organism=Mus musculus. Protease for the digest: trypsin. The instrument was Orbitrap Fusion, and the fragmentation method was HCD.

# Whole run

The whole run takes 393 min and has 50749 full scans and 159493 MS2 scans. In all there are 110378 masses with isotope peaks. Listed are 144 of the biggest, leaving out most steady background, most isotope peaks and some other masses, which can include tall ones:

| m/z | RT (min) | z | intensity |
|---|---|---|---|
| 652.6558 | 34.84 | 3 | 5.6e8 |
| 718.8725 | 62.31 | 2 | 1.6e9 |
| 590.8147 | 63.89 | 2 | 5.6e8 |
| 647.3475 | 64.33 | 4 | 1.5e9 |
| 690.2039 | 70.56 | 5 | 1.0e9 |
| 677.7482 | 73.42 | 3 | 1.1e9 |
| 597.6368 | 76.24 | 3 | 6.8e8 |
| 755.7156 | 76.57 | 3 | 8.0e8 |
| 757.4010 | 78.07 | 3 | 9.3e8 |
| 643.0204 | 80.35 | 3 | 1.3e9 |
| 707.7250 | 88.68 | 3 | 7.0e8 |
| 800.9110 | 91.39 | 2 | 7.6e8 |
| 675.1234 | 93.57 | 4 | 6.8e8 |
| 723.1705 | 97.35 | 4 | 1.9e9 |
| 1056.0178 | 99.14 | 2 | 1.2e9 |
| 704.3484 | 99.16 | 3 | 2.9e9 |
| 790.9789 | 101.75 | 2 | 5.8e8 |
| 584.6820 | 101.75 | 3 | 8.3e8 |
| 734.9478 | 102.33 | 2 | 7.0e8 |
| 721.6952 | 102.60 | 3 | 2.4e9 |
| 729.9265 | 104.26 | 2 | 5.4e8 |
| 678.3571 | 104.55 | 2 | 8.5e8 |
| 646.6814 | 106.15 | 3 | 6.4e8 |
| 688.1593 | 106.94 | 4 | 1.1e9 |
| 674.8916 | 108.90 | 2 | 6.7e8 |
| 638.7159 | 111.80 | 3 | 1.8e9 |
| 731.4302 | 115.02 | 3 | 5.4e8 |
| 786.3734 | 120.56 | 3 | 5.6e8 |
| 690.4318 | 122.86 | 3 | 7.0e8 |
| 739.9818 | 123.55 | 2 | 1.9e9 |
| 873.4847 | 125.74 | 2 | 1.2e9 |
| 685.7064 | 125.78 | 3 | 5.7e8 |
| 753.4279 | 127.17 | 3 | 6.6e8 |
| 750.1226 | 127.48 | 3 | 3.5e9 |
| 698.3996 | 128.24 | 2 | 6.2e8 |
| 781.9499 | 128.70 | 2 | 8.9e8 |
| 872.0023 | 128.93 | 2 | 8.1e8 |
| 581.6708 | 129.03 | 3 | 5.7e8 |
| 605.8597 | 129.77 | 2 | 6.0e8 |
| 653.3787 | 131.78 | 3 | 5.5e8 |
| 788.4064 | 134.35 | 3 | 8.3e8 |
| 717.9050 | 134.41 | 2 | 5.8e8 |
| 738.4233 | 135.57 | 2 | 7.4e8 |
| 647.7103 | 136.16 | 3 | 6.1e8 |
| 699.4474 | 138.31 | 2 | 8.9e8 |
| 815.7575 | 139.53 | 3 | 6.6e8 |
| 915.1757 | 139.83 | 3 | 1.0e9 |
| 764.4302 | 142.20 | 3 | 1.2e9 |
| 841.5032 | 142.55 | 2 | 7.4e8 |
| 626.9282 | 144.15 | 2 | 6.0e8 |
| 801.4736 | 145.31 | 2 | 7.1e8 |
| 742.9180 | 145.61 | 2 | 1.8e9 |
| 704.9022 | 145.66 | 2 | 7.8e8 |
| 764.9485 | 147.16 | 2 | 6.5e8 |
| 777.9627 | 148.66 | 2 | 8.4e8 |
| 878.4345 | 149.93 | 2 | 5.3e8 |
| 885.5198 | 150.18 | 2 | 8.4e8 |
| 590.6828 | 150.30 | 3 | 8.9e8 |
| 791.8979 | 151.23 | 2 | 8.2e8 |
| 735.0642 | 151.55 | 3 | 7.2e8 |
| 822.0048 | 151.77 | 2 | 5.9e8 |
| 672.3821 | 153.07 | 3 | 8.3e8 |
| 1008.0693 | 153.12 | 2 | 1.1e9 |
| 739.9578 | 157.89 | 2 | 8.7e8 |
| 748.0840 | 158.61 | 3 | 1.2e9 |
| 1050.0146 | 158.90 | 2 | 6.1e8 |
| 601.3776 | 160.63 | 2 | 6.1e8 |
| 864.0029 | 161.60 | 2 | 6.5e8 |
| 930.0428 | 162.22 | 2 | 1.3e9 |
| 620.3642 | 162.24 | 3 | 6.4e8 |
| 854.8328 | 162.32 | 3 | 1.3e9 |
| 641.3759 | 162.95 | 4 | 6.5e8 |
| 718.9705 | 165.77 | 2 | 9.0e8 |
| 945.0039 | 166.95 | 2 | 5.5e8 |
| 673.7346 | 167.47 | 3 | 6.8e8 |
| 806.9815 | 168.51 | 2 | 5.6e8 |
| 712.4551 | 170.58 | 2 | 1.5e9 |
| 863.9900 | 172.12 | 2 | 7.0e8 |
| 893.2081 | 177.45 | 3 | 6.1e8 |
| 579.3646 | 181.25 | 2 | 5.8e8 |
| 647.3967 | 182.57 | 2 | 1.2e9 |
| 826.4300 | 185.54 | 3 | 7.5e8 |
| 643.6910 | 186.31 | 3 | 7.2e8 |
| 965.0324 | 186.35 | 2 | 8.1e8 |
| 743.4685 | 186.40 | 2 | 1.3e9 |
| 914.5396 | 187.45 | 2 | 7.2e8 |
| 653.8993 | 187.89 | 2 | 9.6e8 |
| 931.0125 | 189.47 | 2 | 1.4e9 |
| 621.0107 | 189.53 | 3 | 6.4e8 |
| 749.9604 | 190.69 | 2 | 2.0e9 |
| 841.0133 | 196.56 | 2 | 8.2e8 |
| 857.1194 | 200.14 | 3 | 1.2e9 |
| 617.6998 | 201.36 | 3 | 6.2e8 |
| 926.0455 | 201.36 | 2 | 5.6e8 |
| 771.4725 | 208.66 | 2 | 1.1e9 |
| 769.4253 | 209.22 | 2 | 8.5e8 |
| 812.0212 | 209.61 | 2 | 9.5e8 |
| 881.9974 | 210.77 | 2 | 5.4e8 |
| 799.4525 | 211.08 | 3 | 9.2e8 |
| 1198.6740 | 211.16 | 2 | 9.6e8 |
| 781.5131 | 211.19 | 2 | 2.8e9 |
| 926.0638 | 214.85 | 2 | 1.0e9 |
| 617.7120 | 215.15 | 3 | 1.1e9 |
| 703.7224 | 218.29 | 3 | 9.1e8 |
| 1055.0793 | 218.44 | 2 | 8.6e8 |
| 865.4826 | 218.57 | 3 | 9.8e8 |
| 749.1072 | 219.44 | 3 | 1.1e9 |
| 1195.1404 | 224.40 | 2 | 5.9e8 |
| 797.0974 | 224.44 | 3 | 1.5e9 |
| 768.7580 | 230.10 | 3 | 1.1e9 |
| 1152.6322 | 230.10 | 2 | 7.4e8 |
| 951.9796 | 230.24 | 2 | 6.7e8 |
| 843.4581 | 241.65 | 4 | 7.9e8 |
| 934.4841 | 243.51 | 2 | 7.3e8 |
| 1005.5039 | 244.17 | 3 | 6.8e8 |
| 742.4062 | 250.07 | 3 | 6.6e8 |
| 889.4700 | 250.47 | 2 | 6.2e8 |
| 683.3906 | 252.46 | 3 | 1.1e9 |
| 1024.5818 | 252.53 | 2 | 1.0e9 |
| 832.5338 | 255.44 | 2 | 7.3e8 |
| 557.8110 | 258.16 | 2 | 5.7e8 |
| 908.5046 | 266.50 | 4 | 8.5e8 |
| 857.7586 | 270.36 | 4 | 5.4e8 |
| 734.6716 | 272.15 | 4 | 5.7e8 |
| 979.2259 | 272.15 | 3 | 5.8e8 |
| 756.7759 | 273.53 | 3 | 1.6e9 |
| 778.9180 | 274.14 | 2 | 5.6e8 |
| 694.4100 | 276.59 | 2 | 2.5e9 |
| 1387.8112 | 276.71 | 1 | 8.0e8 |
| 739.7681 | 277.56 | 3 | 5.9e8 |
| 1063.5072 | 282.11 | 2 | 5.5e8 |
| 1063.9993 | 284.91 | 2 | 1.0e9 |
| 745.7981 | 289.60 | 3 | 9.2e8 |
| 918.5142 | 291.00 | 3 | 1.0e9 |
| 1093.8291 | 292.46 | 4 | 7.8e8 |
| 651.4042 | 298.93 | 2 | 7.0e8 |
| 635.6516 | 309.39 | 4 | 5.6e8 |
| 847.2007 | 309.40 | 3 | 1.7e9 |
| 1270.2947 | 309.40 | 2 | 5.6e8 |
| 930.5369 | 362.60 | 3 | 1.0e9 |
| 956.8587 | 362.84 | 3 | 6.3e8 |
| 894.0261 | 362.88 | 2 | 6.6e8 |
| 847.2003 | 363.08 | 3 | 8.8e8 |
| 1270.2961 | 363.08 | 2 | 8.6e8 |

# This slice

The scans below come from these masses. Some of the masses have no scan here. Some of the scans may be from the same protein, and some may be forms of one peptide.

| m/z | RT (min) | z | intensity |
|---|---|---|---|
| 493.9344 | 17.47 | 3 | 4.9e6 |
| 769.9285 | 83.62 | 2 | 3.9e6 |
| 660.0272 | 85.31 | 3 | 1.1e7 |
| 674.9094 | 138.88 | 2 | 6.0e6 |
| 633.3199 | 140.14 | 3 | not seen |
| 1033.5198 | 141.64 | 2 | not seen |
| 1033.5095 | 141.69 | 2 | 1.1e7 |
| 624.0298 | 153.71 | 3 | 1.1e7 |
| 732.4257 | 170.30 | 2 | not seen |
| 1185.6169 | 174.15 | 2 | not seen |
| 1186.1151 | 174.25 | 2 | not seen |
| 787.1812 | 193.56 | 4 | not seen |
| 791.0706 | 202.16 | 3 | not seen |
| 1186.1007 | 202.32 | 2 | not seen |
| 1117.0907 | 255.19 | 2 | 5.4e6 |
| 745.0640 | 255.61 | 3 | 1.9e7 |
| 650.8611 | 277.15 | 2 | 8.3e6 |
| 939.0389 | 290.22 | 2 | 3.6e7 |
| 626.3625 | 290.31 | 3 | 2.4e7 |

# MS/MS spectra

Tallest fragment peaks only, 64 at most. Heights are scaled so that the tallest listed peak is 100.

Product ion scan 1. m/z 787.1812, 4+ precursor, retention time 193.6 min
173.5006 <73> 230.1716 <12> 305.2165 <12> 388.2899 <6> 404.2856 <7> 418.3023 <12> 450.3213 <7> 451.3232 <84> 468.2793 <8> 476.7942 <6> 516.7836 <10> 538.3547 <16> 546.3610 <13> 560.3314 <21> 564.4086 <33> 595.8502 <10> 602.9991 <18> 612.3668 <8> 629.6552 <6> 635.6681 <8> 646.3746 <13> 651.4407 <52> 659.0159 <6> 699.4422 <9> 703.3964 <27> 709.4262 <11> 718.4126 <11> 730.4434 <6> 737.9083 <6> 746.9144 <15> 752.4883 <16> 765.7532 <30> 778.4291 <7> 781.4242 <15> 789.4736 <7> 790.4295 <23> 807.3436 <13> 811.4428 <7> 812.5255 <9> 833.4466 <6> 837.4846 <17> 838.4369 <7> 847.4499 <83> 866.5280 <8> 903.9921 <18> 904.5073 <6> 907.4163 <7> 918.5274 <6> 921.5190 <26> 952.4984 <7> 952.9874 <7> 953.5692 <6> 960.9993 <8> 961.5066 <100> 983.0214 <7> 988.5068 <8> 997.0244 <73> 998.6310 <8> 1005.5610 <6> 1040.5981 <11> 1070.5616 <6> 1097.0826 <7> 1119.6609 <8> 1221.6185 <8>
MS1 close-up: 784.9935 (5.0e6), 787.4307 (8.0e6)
Sequence: (+304.21)-VLFRPSDATNSSNLDALSSNTSLK(+304.21)
How sure: very strong, 99%
Annotation: 451.3232 y1; 564.4086 y2; 651.4407 y3; 752.4883 y4; 866.5280 y5; 953.5692 y6; 1040.5981 y7; 404.2856 b1; 1119.6609 b7; 560.3314 b7++; 595.8502 b8++; 646.3746 b9++; 703.3964 b10++; 746.9144 b11++; 790.4295 b12++; 847.4499 b13++; 903.9921 b14++; 961.5066 b15++; 997.0244 b16++; 1097.0826 b18++; 468.2793 y6-H2O++; 718.4126 y11-NH3++; 737.9083 b11-H2O++; 781.4242 b12-H2O++; 952.4984 b15-H2O++; 952.9874 b15-NH3++; 988.5068 b16-NH3++; 305.2165 cleaved tag

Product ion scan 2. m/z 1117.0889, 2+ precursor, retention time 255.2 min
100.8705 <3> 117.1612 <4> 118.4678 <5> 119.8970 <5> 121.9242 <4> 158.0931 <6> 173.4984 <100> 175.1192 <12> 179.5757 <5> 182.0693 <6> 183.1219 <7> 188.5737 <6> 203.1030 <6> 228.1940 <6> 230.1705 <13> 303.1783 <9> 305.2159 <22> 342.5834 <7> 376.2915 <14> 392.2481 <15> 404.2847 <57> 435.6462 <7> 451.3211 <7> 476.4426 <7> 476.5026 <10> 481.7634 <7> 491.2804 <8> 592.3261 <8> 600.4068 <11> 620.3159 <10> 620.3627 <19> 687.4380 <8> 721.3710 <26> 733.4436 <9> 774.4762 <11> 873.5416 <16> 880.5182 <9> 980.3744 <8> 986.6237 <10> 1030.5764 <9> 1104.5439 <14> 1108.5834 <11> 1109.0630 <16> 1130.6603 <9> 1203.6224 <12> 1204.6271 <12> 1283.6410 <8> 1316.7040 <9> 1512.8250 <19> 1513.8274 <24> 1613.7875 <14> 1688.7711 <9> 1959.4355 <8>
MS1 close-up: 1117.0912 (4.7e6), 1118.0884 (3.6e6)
Sequence: (+304.21)-GEETPVIVGSALC(+57.02)ALEQR
How sure: strong, 90%
Annotation: 175.1192 y1; 303.1783 y2; 1104.5439 y10; 1203.6224 y11; 1316.7040 y12; 1512.8250 y14; 491.2804 b2; 721.3710 b4; 1030.5764 b7; 158.0931 y1-NH3; 592.3261 a3; 1108.5834 prec-NH3++; 305.2159 cleaved tag; 1204.6271 y11 M+1; 1513.8274 y14 M+1

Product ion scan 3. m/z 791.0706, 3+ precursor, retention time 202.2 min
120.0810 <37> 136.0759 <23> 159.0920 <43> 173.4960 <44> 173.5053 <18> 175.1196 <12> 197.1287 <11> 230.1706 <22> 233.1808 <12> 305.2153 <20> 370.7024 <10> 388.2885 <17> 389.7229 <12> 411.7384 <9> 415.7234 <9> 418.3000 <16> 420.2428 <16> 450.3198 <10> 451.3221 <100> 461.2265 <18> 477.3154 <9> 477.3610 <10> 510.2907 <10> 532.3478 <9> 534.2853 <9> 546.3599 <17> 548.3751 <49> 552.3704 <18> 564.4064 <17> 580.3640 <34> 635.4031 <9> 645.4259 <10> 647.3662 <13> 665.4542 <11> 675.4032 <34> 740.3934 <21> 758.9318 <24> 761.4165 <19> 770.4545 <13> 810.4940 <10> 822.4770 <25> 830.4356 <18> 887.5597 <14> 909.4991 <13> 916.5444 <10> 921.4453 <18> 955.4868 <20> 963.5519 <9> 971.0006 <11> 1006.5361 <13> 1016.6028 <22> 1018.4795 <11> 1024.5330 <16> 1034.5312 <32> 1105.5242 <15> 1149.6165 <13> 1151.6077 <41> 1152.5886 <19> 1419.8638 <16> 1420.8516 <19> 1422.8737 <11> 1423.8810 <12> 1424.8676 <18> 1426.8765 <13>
Sequence: (+304.21)-N(+0.98)NINC(+57.02)LWPVSC(+57.02)QEK(+304.21)
How sure: strong, 90%
Close rivals: (+304.21)-N(+0.98)NINC(+57.02)LWPVSQC(+57.02)EK(+304.21) (very weak, 5%)
Annotation for the leading candidate: 451.3221 y1; 580.3640 y2; 955.4868 y5; 1151.6077 y7; 420.2428 b1; 534.2853 b2; 647.3662 b3; 761.4165 b4; 921.4453 b5; 1034.5312 b6; 1006.5361 a6; 159.0920 imm(W); 305.2153 cleaved tag

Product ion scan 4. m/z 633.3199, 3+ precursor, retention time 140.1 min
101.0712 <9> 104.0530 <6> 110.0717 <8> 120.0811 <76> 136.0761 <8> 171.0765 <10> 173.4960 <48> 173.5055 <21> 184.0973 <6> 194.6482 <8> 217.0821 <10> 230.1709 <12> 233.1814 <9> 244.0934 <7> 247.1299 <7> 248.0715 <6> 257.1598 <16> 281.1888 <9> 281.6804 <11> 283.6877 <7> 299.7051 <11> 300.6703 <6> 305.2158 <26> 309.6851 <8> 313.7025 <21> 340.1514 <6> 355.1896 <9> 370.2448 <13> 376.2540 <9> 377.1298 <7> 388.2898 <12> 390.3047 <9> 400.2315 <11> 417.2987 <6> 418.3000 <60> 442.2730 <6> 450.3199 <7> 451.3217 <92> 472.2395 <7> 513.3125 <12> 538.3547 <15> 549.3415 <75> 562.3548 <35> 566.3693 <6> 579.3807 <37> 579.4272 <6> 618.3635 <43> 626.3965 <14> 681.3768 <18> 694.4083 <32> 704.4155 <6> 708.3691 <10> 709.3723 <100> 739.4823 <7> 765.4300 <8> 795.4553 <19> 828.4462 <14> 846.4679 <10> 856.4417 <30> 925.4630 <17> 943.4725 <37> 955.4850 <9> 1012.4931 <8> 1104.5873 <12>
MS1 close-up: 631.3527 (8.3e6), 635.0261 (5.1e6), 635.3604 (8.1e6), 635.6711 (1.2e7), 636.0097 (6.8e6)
Sequence: (+304.21)-LMC(+57.02)FSC(+57.02)TDQK(+304.21)
How sure: very strong, 99%
Annotation: 451.3217 y1; 579.3807 y2; 694.4083 y3; 795.4553 y4; 955.4850 y5; 418.3000 b1; 549.3415 b2; 709.3723 b3; 856.4417 b4; 943.4725 b5; 562.3548 y2-NH3; 281.6804 y2-NH3++; 925.4630 b5-H2O; 390.3047 a1; 681.3768 a3; 828.4462 a4; 217.0821 int. TD; 244.0934 int. DQ; 248.0715 int. SC(+57.02); 101.0712 imm(Q); 104.0530 imm(M); 120.0811 imm(F); 305.2158 cleaved tag

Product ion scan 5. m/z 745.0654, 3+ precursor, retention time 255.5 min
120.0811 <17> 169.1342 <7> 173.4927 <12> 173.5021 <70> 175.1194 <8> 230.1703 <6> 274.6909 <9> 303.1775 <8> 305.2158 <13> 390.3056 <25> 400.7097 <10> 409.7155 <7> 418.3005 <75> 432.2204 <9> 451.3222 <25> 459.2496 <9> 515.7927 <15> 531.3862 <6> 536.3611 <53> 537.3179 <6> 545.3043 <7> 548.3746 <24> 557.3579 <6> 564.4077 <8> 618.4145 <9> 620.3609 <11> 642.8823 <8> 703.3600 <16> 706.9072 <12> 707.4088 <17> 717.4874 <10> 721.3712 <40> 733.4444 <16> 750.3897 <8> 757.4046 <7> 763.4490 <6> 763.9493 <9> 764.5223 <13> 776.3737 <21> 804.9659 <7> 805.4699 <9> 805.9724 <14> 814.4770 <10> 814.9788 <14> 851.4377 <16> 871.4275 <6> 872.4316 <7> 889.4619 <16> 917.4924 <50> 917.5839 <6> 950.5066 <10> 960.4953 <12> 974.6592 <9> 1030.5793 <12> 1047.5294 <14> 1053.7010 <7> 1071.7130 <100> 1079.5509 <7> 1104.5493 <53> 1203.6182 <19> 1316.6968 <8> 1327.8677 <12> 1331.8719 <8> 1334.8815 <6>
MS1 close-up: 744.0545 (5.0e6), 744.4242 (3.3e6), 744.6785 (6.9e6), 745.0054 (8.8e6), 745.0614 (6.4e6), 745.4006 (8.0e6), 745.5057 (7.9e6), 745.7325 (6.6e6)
Same neutral mass as scan 2, at another charge and at about the same time. Shared peaks include scan 2's b4, b7, y1, y2, y10, y11 and y12.
Sequence: (+304.21)-GEETPVIVGSALC(+57.02)ALEQR
How sure: very strong, 99%
Annotation: 175.1194 y1; 303.1775 y2; 432.2204 y3; 545.3043 y4; 776.3737 y6; 889.4619 y7; 960.4953 y8; 1047.5294 y9; 1104.5493 y10; 1203.6182 y11; 1316.6968 y12; 721.3712 b4; 917.4924 b6; 1030.5793 b7; 872.4316 y7-NH3; 703.3600 b4-H2O; 305.2158 cleaved tag

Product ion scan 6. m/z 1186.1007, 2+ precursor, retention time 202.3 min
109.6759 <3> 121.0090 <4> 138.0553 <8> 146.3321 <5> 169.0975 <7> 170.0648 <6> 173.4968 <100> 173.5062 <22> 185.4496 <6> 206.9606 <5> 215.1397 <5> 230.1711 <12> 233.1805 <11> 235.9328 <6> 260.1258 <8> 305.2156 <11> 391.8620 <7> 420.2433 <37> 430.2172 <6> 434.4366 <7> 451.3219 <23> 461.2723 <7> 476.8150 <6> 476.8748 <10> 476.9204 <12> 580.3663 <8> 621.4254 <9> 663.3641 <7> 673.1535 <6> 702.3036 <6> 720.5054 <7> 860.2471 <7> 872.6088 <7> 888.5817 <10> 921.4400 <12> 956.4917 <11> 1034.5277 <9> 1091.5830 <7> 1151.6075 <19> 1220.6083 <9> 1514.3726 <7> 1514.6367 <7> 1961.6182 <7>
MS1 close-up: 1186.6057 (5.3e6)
Same neutral mass as scan 3, at another charge and at about the same time. Shared peaks include that scan's b1, b5, b6, y1, y2 and y7.
Sequence: (+304.21)-N(+0.98)NINC(+57.02)LWPVSC(+57.02)QEK(+304.21)
How sure: moderate, 80%
Close rivals: none of these (very weak, 20%)
Annotation: 451.3219 y1; 580.3663 y2; 1151.6075 y7; 420.2433 b1; 921.4400 b5; 1034.5277 b6; 1220.6083 b7; 305.2156 cleaved tag

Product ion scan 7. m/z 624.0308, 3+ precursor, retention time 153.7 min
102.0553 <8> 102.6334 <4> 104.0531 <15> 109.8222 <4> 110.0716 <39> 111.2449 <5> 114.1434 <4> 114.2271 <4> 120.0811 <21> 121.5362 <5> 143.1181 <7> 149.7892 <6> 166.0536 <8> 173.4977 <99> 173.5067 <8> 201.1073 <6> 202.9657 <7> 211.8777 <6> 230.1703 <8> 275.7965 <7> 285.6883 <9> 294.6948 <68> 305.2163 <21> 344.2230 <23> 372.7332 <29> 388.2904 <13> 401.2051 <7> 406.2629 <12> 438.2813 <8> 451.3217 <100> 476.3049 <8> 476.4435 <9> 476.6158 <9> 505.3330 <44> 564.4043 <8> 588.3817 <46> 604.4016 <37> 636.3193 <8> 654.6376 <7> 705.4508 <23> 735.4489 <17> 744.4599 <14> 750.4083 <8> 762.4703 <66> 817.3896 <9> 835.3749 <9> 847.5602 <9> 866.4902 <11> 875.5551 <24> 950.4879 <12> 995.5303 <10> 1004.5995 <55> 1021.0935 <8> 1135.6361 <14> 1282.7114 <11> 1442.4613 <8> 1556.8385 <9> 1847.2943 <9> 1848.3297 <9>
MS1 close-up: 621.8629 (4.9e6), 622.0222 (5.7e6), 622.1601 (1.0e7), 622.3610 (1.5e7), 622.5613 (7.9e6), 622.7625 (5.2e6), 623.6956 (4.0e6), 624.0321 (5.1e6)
Sequence: (+304.21)-TVVTGIEMFHK(+304.21)
How sure: very strong, 99%
Annotation: 451.3217 y1; 588.3817 y2; 294.6948 y2++; 735.4489 y3; 866.4902 y4; 995.5303 y5; 406.2629 b1; 505.3330 b2; 604.4016 b3; 705.4508 b4; 762.4703 b5; 875.5551 b6; 1004.5995 b7; 1135.6361 b8; 1282.7114 b9; 744.4599 b5-H2O; 847.5602 a6; 401.2051 int. TGIE; 102.0553 imm(E); 104.0531 imm(M); 110.0716 imm(H); 120.0811 imm(F); 305.2163 cleaved tag

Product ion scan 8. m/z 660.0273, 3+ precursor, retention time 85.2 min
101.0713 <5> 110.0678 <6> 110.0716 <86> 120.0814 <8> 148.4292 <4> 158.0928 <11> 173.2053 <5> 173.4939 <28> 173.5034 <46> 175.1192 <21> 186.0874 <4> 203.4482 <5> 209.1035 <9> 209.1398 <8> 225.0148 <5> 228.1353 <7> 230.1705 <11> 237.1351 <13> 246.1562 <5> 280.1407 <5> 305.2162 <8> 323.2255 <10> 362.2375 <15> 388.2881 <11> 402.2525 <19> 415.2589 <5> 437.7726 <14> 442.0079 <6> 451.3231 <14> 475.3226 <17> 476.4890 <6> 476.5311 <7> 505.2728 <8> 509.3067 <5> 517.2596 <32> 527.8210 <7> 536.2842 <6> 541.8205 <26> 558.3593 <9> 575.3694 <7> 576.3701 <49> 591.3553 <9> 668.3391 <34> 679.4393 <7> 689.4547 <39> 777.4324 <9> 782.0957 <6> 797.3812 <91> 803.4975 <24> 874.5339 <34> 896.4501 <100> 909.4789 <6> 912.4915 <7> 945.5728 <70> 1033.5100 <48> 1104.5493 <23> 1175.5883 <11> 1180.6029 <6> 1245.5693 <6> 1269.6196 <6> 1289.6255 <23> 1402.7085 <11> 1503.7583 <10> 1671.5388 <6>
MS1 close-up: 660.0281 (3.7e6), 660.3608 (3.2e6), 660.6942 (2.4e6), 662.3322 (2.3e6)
Sequence: (+304.21)-GITINAAHVEYSTAAR
How sure: very strong, 99%
Annotation: 175.1192 y1; 246.1562 y2; 505.2728 y5; 668.3391 y6; 797.3812 y7; 896.4501 y8; 1033.5100 y9; 517.2596 y9++; 1104.5493 y10; 1175.5883 y11; 1289.6255 y12; 1402.7085 y13; 1503.7583 y14; 362.2375 b1; 475.3226 b2; 576.3701 b3; 689.4547 b4; 803.4975 b5; 874.5339 b6; 945.5728 b7; 541.8205 b8++; 591.3553 b9++; 158.0928 y1-NH3; 558.3593 b3-H2O; 186.0874 int. NA; 209.1035 int. AH; 209.1398 int. HV-CO; 228.1353 int. IN; 237.1351 int. HV; 280.1407 int. AAH; 110.0716 imm(H); 305.2162 cleaved tag

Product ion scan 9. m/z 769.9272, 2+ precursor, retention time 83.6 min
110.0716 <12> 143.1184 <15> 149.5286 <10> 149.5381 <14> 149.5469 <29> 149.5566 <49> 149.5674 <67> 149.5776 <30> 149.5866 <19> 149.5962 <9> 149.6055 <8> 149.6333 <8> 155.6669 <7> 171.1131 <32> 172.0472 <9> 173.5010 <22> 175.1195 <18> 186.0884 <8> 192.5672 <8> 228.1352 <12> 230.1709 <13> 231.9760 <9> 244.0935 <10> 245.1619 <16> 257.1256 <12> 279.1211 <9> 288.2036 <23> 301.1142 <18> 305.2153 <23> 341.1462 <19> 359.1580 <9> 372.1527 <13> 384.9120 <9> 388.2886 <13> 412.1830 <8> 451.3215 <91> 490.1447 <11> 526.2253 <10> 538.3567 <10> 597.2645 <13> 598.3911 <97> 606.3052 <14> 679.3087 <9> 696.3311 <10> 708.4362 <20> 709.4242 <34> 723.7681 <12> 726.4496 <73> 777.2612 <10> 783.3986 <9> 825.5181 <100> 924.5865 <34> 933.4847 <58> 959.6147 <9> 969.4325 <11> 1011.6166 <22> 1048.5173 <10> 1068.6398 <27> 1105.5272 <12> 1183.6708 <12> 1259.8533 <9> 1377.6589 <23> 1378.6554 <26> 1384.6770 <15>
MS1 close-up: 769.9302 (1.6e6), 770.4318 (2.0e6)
Sequence: not identified

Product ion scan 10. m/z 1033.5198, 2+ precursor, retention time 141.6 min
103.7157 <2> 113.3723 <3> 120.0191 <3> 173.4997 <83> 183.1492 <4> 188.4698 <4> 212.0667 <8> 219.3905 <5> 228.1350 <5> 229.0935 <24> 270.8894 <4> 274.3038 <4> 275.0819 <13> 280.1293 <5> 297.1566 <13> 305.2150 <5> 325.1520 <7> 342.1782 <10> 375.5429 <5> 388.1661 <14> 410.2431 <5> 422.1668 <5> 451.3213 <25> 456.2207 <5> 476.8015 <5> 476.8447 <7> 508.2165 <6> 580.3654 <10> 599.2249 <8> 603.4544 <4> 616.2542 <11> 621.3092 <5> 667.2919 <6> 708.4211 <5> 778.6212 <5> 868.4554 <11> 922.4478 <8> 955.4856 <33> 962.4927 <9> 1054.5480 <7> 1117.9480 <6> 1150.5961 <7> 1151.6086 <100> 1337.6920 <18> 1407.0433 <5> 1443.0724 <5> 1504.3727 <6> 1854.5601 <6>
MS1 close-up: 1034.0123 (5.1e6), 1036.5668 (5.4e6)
Against scan 3, this peptide measures about 305.16 Da lighter. Recurring here: that scan's y1, y2, y5 and y7.
Sequence: NNINC(+57.02)LWPVSC(+57.02)QEK(+304.21)
How sure: strong, 90%
Annotation: 451.3213 y1; 580.3654 y2; 708.4211 y3; 868.4554 y4; 955.4856 y5; 1054.5480 y6; 1151.6086 y7; 1337.6920 y8; 229.0935 b2; 342.1782 b3; 456.2207 b4; 616.2542 b5; 212.0667 b2-NH3; 325.1520 b3-NH3; 599.2249 b5-NH3; 228.1350 int. NI; 275.0819 int. NC(+57.02); 388.1661 int. INC(+57.02); 305.2150 cleaved tag

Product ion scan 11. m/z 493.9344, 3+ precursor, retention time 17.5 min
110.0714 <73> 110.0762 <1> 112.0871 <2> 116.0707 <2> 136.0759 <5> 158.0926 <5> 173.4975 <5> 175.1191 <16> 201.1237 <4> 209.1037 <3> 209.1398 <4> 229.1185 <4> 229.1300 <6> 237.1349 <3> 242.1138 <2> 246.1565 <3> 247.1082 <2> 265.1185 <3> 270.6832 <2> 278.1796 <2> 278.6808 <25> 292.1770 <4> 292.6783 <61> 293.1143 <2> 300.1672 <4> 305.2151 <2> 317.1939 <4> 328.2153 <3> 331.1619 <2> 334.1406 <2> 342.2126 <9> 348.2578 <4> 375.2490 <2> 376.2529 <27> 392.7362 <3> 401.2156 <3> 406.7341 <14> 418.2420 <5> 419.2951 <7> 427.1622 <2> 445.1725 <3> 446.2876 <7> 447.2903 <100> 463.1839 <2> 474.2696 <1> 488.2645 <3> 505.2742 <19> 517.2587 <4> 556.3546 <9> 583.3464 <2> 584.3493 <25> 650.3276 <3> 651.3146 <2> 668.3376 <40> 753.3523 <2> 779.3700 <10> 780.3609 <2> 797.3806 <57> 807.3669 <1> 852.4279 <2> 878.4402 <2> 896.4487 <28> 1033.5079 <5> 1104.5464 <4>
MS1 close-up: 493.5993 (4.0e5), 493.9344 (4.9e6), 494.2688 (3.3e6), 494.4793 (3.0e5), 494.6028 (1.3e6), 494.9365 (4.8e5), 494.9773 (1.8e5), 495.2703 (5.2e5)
Against scan 8, the neutral mass is about 498.28 Da lighter. The peaks in common include scan 8's y2, y5, y6, y7, y8, y9, y9++ and y10. Moved by the same mass, divided by the ion's charge: that scan's b6 to 376.2529 (b1 here), b7 to 447.2903 (b2 here), b8++ to 292.6783 (b3++ here), b9++ to 342.2126 (b4++ here).
Sequence: (+304.21)-AAHVEYSTAAR
How sure: very strong, 99%
Annotation: 175.1191 y1; 246.1565 y2; 317.1939 y3; 418.2420 y4; 505.2742 y5; 668.3376 y6; 797.3806 y7; 896.4487 y8; 1033.5079 y9; 517.2587 y9++; 1104.5464 y10; 376.2529 b1; 447.2903 b2; 584.3493 b3; 292.6783 b3++; 342.2126 b4++; 406.7341 b5++; 488.2645 b6++; 158.0926 y1-NH3; 229.1300 y2-NH3; 300.1672 y3-NH3; 401.2156 y4-NH3; 650.3276 y6-H2O; 651.3146 y6-NH3; 779.3700 y7-H2O; 780.3609 y7-NH3; 878.4402 y8-H2O; 348.2578 a1; 419.2951 a2; 556.3546 a3; 201.1237 int. VE-CO; 209.1037 int. AH; 209.1398 int. HV-CO; 229.1185 int. VE; 237.1349 int. HV; 265.1185 int. EY-CO; 293.1143 int. EY; 331.1619 int. STAA; 110.0714 imm(H); 112.0871 imm(R-NH3); 136.0759 imm(Y); 305.2151 cleaved tag

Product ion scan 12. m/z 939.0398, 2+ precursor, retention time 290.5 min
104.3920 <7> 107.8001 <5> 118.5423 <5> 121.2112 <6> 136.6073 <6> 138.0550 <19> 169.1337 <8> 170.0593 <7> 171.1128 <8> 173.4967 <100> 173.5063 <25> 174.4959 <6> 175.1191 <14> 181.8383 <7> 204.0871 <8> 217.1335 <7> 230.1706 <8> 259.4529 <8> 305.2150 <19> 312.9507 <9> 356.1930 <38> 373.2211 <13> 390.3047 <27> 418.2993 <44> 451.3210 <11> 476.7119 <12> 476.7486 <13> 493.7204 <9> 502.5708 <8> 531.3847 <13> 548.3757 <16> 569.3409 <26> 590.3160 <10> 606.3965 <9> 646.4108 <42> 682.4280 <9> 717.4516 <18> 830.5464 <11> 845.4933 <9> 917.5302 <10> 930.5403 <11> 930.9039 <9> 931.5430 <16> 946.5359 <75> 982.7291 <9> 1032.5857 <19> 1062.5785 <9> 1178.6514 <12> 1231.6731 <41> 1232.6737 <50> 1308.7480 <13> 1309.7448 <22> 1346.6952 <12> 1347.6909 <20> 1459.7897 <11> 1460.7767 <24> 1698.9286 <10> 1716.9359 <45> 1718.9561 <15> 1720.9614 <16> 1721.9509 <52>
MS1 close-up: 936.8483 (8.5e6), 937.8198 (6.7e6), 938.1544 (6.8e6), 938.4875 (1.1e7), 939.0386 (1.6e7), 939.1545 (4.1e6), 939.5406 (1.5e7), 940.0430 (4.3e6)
Sequence: (+304.21)-LLDAVDTYIPVPTR
How sure: very strong, 99%
Annotation: 175.1191 y1; 373.2211 y3; 569.3409 y5; 682.4280 y6; 845.4933 y7; 946.5359 y8; 1231.6731 y11; 1346.6952 y12; 1459.7897 y13; 418.2993 b1; 531.3847 b2; 646.4108 b3; 717.4516 b4; 931.5430 b6; 1032.5857 b7; 1308.7480 b9; 356.1930 y3-NH3; 390.3047 a1; 930.5403 prec-NH3++; 171.1128 int. AV; 305.2150 cleaved tag; 1232.6737 y11 M+1

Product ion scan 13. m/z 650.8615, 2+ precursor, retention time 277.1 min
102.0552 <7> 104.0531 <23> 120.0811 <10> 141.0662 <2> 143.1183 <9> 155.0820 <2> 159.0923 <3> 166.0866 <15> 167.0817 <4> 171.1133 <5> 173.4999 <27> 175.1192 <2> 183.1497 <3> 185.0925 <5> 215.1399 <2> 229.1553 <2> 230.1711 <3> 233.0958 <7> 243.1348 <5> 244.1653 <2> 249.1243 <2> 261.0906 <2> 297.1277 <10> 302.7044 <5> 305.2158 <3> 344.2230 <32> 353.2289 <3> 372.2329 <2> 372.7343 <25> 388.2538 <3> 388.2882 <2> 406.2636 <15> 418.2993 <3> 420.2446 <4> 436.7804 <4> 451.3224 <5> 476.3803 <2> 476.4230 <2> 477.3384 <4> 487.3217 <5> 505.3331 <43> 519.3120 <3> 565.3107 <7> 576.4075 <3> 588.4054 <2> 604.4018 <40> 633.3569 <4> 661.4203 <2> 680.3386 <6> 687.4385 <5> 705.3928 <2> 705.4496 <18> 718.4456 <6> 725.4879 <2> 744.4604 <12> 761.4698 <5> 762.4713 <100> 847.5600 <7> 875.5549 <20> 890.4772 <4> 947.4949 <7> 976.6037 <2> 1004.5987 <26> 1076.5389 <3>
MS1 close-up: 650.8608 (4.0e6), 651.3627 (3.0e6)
Relative to scan 7, the neutral mass is about 569.36 Da lighter. Recurring here: that scan's b1, b2, b3, b4, b5, b6 and b7. Shifted by that mass: that scan's y3 to 166.0866 (y1 here), y4 to 297.1277 (y2 here).
Sequence: (+304.21)-TVVTGIEMF
How sure: very strong, 99%
Annotation: 166.0866 y1; 297.1277 y2; 406.2636 b1; 505.3331 b2; 604.4018 b3; 705.4496 b4; 762.4713 b5; 875.5549 b6; 1004.5987 b7; 487.3217 b2-H2O; 687.4385 b4-H2O; 744.4604 b5-H2O; 477.3384 a2; 576.4075 a3; 847.5600 a6; 976.6037 a7; 143.1183 int. GI-CO; 171.1133 int. GI; 215.1399 int. IE-CO; 233.0958 int. EM-CO; 243.1348 int. IE; 261.0906 int. EM; 102.0552 imm(E); 104.0531 imm(M); 120.0811 imm(F); 305.2158 cleaved tag

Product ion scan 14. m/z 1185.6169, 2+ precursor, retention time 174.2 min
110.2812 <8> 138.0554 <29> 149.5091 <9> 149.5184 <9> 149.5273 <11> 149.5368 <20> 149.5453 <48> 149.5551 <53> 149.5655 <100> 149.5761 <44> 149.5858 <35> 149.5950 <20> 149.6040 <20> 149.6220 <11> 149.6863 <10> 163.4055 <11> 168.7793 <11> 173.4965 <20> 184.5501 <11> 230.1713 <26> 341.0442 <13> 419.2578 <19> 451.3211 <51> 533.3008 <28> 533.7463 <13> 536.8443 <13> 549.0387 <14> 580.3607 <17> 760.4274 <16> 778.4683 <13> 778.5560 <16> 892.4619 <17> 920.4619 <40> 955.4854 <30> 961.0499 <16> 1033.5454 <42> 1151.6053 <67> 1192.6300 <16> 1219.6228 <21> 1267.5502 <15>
Relative to scan 10, this peptide measures about 304.19 Da heavier. Recurring here: that scan's y1, y2, y5 and y7. Shifted by that mass: scan 10's b2 to 533.3008, b4 to 760.4274, b5 to 920.4619.
Sequence: (+304.21)-NNINC(+57.02)LWPVSC(+57.02)QEK(+304.21)
How sure: very strong, 99%
Annotation: 451.3211 y1; 580.3607 y2; 955.4854 y5; 1151.6053 y7; 419.2578 b1; 533.3008 b2; 760.4274 b4; 920.4619 b5; 1033.5454 b6; 1219.6228 b7; 892.4619 a5

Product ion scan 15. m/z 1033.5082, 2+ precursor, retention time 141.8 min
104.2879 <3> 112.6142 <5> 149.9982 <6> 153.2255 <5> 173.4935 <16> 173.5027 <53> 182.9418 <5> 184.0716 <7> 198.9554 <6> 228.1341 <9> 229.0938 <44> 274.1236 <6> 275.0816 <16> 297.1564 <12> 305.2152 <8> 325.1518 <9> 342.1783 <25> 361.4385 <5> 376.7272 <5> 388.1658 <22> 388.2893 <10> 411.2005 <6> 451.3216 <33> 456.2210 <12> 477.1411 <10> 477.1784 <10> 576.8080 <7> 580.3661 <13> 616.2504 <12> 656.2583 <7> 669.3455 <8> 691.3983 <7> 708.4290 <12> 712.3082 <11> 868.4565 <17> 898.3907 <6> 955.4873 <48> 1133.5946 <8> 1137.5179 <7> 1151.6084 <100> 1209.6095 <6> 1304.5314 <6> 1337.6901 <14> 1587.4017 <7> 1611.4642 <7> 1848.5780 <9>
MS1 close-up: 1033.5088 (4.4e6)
Same precursor as scan 10 and at about the same time. Shared peaks include scan 10's b5, y1, y2, y3, y4, y5, y7 and y8.
Sequence: NNINC(+57.02)LWPVSC(+57.02)QEK(+304.21)
How sure: very strong, 99%
Annotation: 451.3216 y1; 580.3661 y2; 708.4290 y3; 868.4565 y4; 955.4873 y5; 1151.6084 y7; 1337.6901 y8; 669.3455 y8++; 229.0938 b2; 342.1783 b3; 456.2210 b4; 616.2504 b5; 691.3983 y3-NH3; 1133.5946 y7-H2O; 325.1518 b3-NH3; 712.3082 b6-NH3; 898.3907 b7-NH3; 228.1341 int. NI; 274.1236 int. C(+57.02)L; 275.0816 int. NC(+57.02); 388.1658 int. INC(+57.02); 305.2152 cleaved tag

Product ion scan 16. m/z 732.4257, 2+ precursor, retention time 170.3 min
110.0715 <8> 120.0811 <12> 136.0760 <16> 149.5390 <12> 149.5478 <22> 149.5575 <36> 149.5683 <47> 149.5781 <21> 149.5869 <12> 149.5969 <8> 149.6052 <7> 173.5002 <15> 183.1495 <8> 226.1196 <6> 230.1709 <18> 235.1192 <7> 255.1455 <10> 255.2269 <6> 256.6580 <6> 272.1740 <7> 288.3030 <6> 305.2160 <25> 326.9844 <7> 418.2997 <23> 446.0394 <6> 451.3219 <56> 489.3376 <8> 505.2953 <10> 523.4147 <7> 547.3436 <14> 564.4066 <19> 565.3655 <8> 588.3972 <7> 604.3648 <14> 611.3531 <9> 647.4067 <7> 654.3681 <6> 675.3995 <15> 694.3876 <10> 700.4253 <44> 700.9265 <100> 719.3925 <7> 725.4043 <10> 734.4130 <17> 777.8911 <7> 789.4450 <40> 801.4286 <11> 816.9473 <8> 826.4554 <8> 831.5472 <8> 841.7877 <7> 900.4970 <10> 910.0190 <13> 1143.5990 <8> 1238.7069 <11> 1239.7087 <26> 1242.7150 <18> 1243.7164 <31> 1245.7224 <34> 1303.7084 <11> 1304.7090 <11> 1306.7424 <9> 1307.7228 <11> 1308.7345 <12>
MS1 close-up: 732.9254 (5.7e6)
Sequence: (+304.21)-IQENSHK(+304.21)
How sure: strong, 90%
Annotation: 451.3219 y1; 418.2997 b1; 675.3995 b3; 789.4450 b4; 900.4970 y5-H2O; 647.4067 a3; 110.0715 imm(H); 305.2160 cleaved tag

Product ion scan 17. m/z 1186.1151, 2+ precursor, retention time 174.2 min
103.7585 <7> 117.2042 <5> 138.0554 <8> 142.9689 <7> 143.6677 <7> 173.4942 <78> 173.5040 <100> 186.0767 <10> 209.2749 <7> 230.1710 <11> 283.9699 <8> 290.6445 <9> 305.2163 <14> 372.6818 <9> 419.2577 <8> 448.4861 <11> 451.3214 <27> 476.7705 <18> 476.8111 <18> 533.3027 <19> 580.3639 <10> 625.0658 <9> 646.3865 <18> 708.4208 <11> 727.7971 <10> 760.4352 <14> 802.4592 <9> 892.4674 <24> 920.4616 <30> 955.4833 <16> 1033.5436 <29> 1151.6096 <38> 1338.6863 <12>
Sequence: (+304.21)-NNINC(+57.02)LWPVSC(+57.02)QEK(+304.21) with an M+1 precursor
How sure: very strong, 99%
Annotation: 451.3214 y1; 580.3639 y2; 708.4208 y3; 955.4833 y5; 1151.6096 y7; 419.2577 b1; 533.3027 b2; 646.3865 b3; 760.4352 b4; 920.4616 b5; 1033.5436 b6; 892.4674 a5; 305.2163 cleaved tag

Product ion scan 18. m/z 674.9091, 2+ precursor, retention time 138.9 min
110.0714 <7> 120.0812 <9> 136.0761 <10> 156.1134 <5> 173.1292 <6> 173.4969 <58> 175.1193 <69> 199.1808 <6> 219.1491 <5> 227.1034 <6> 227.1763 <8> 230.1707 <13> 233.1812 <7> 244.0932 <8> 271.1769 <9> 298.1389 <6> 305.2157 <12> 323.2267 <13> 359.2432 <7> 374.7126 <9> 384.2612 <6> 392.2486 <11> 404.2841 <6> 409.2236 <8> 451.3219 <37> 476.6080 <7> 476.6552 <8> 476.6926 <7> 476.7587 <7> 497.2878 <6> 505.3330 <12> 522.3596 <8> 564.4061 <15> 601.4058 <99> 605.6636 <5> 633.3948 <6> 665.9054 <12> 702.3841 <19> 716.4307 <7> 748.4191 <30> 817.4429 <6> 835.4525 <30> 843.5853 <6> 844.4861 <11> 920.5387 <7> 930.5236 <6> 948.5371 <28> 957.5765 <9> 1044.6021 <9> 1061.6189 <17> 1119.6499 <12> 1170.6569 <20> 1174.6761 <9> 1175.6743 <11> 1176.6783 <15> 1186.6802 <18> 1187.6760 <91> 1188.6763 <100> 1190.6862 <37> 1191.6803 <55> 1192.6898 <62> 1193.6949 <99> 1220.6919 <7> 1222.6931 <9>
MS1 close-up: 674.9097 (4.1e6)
Sequence: (+304.21)-SIQDSLLIR
How sure: very strong, 99%
Annotation: 175.1193 y1; 601.4058 y5; 716.4307 y6; 844.4861 y7; 957.5765 y8; 392.2486 b1; 505.3330 b2; 633.3948 b3; 748.4191 b4; 835.4525 b5; 948.5371 b6; 1061.6189 b7; 271.1769 y2-NH3; 384.2612 y3-NH3; 817.4429 b5-H2O; 930.5236 b6-H2O; 1044.6021 b7-NH3; 920.5387 a6; 665.9054 prec-H2O++; 305.2157 cleaved tag

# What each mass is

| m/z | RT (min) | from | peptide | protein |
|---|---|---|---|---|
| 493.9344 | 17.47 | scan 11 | (+304.21)-AAHVEYSTAAR | Tufm |
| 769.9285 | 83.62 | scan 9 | unknown | - |
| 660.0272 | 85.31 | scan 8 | (+304.21)-GITINAAHVEYSTAAR | Tufm |
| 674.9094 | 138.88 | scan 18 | (+304.21)-SIQDSLLIR | Ak2 |
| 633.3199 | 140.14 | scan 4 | (+304.21)-LMC(+57.02)FSC(+57.02)TDQK(+304.21) | Ly6e |
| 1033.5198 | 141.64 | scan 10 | NNINC(+57.02)LWPVSC(+57.02)QEK(+304.21) | Ly6e |
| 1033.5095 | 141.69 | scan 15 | NNINC(+57.02)LWPVSC(+57.02)QEK(+304.21) | Ly6e |
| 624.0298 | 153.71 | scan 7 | (+304.21)-TVVTGIEMFHK(+304.21) | Tufm |
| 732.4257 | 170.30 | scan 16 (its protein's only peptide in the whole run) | (+304.21)-IQENSHK(+304.21) | Actl11 (rests on one peptide) |
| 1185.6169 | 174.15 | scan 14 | (+304.21)-NNINC(+57.02)LWPVSC(+57.02)QEK(+304.21) | Ly6e |
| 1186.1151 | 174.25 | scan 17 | (+304.21)-NNINC(+57.02)LWPVSC(+57.02)QEK(+304.21) with an M+1 precursor | Ly6e |
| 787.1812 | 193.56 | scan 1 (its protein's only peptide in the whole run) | (+304.21)-VLFRPSDATNSSNLDALSSNTSLK(+304.21) | Mmgt1 (rests on one peptide) |
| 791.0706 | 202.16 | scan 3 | (+304.21)-N(+0.98)NINC(+57.02)LWPVSC(+57.02)QEK(+304.21) | Ly6e |
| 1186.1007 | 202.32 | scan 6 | (+304.21)-N(+0.98)NINC(+57.02)LWPVSC(+57.02)QEK(+304.21) (uncertain) | Ly6e, if the peptide is right |
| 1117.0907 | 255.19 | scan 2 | (+304.21)-GEETPVIVGSALC(+57.02)ALEQR | Tufm |
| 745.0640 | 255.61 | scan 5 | (+304.21)-GEETPVIVGSALC(+57.02)ALEQR | Tufm |
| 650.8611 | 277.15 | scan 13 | (+304.21)-TVVTGIEMF | Tufm |
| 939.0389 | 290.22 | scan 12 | (+304.21)-LLDAVDTYIPVPTR | Tufm |
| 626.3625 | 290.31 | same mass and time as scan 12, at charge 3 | (+304.21)-LLDAVDTYIPVPTR | Tufm |

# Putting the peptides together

- Scans 2, 5, 7, 8, 11, 12 and 13: 6 peptides of Elongation factor Tu, mitochondrial (Tufm, Q8BFR5). These scans cover residues 105-120, 210-227, 239-252 and 301-311 of its 452 residues.
- Scans 3, 4, 10, 14, 15 and 17: 2 peptides of Lymphocyte antigen 6E (Ly6e, Q64253). These scans cover residues 27-50 of its 136 residues. Scan 6 may belong here too.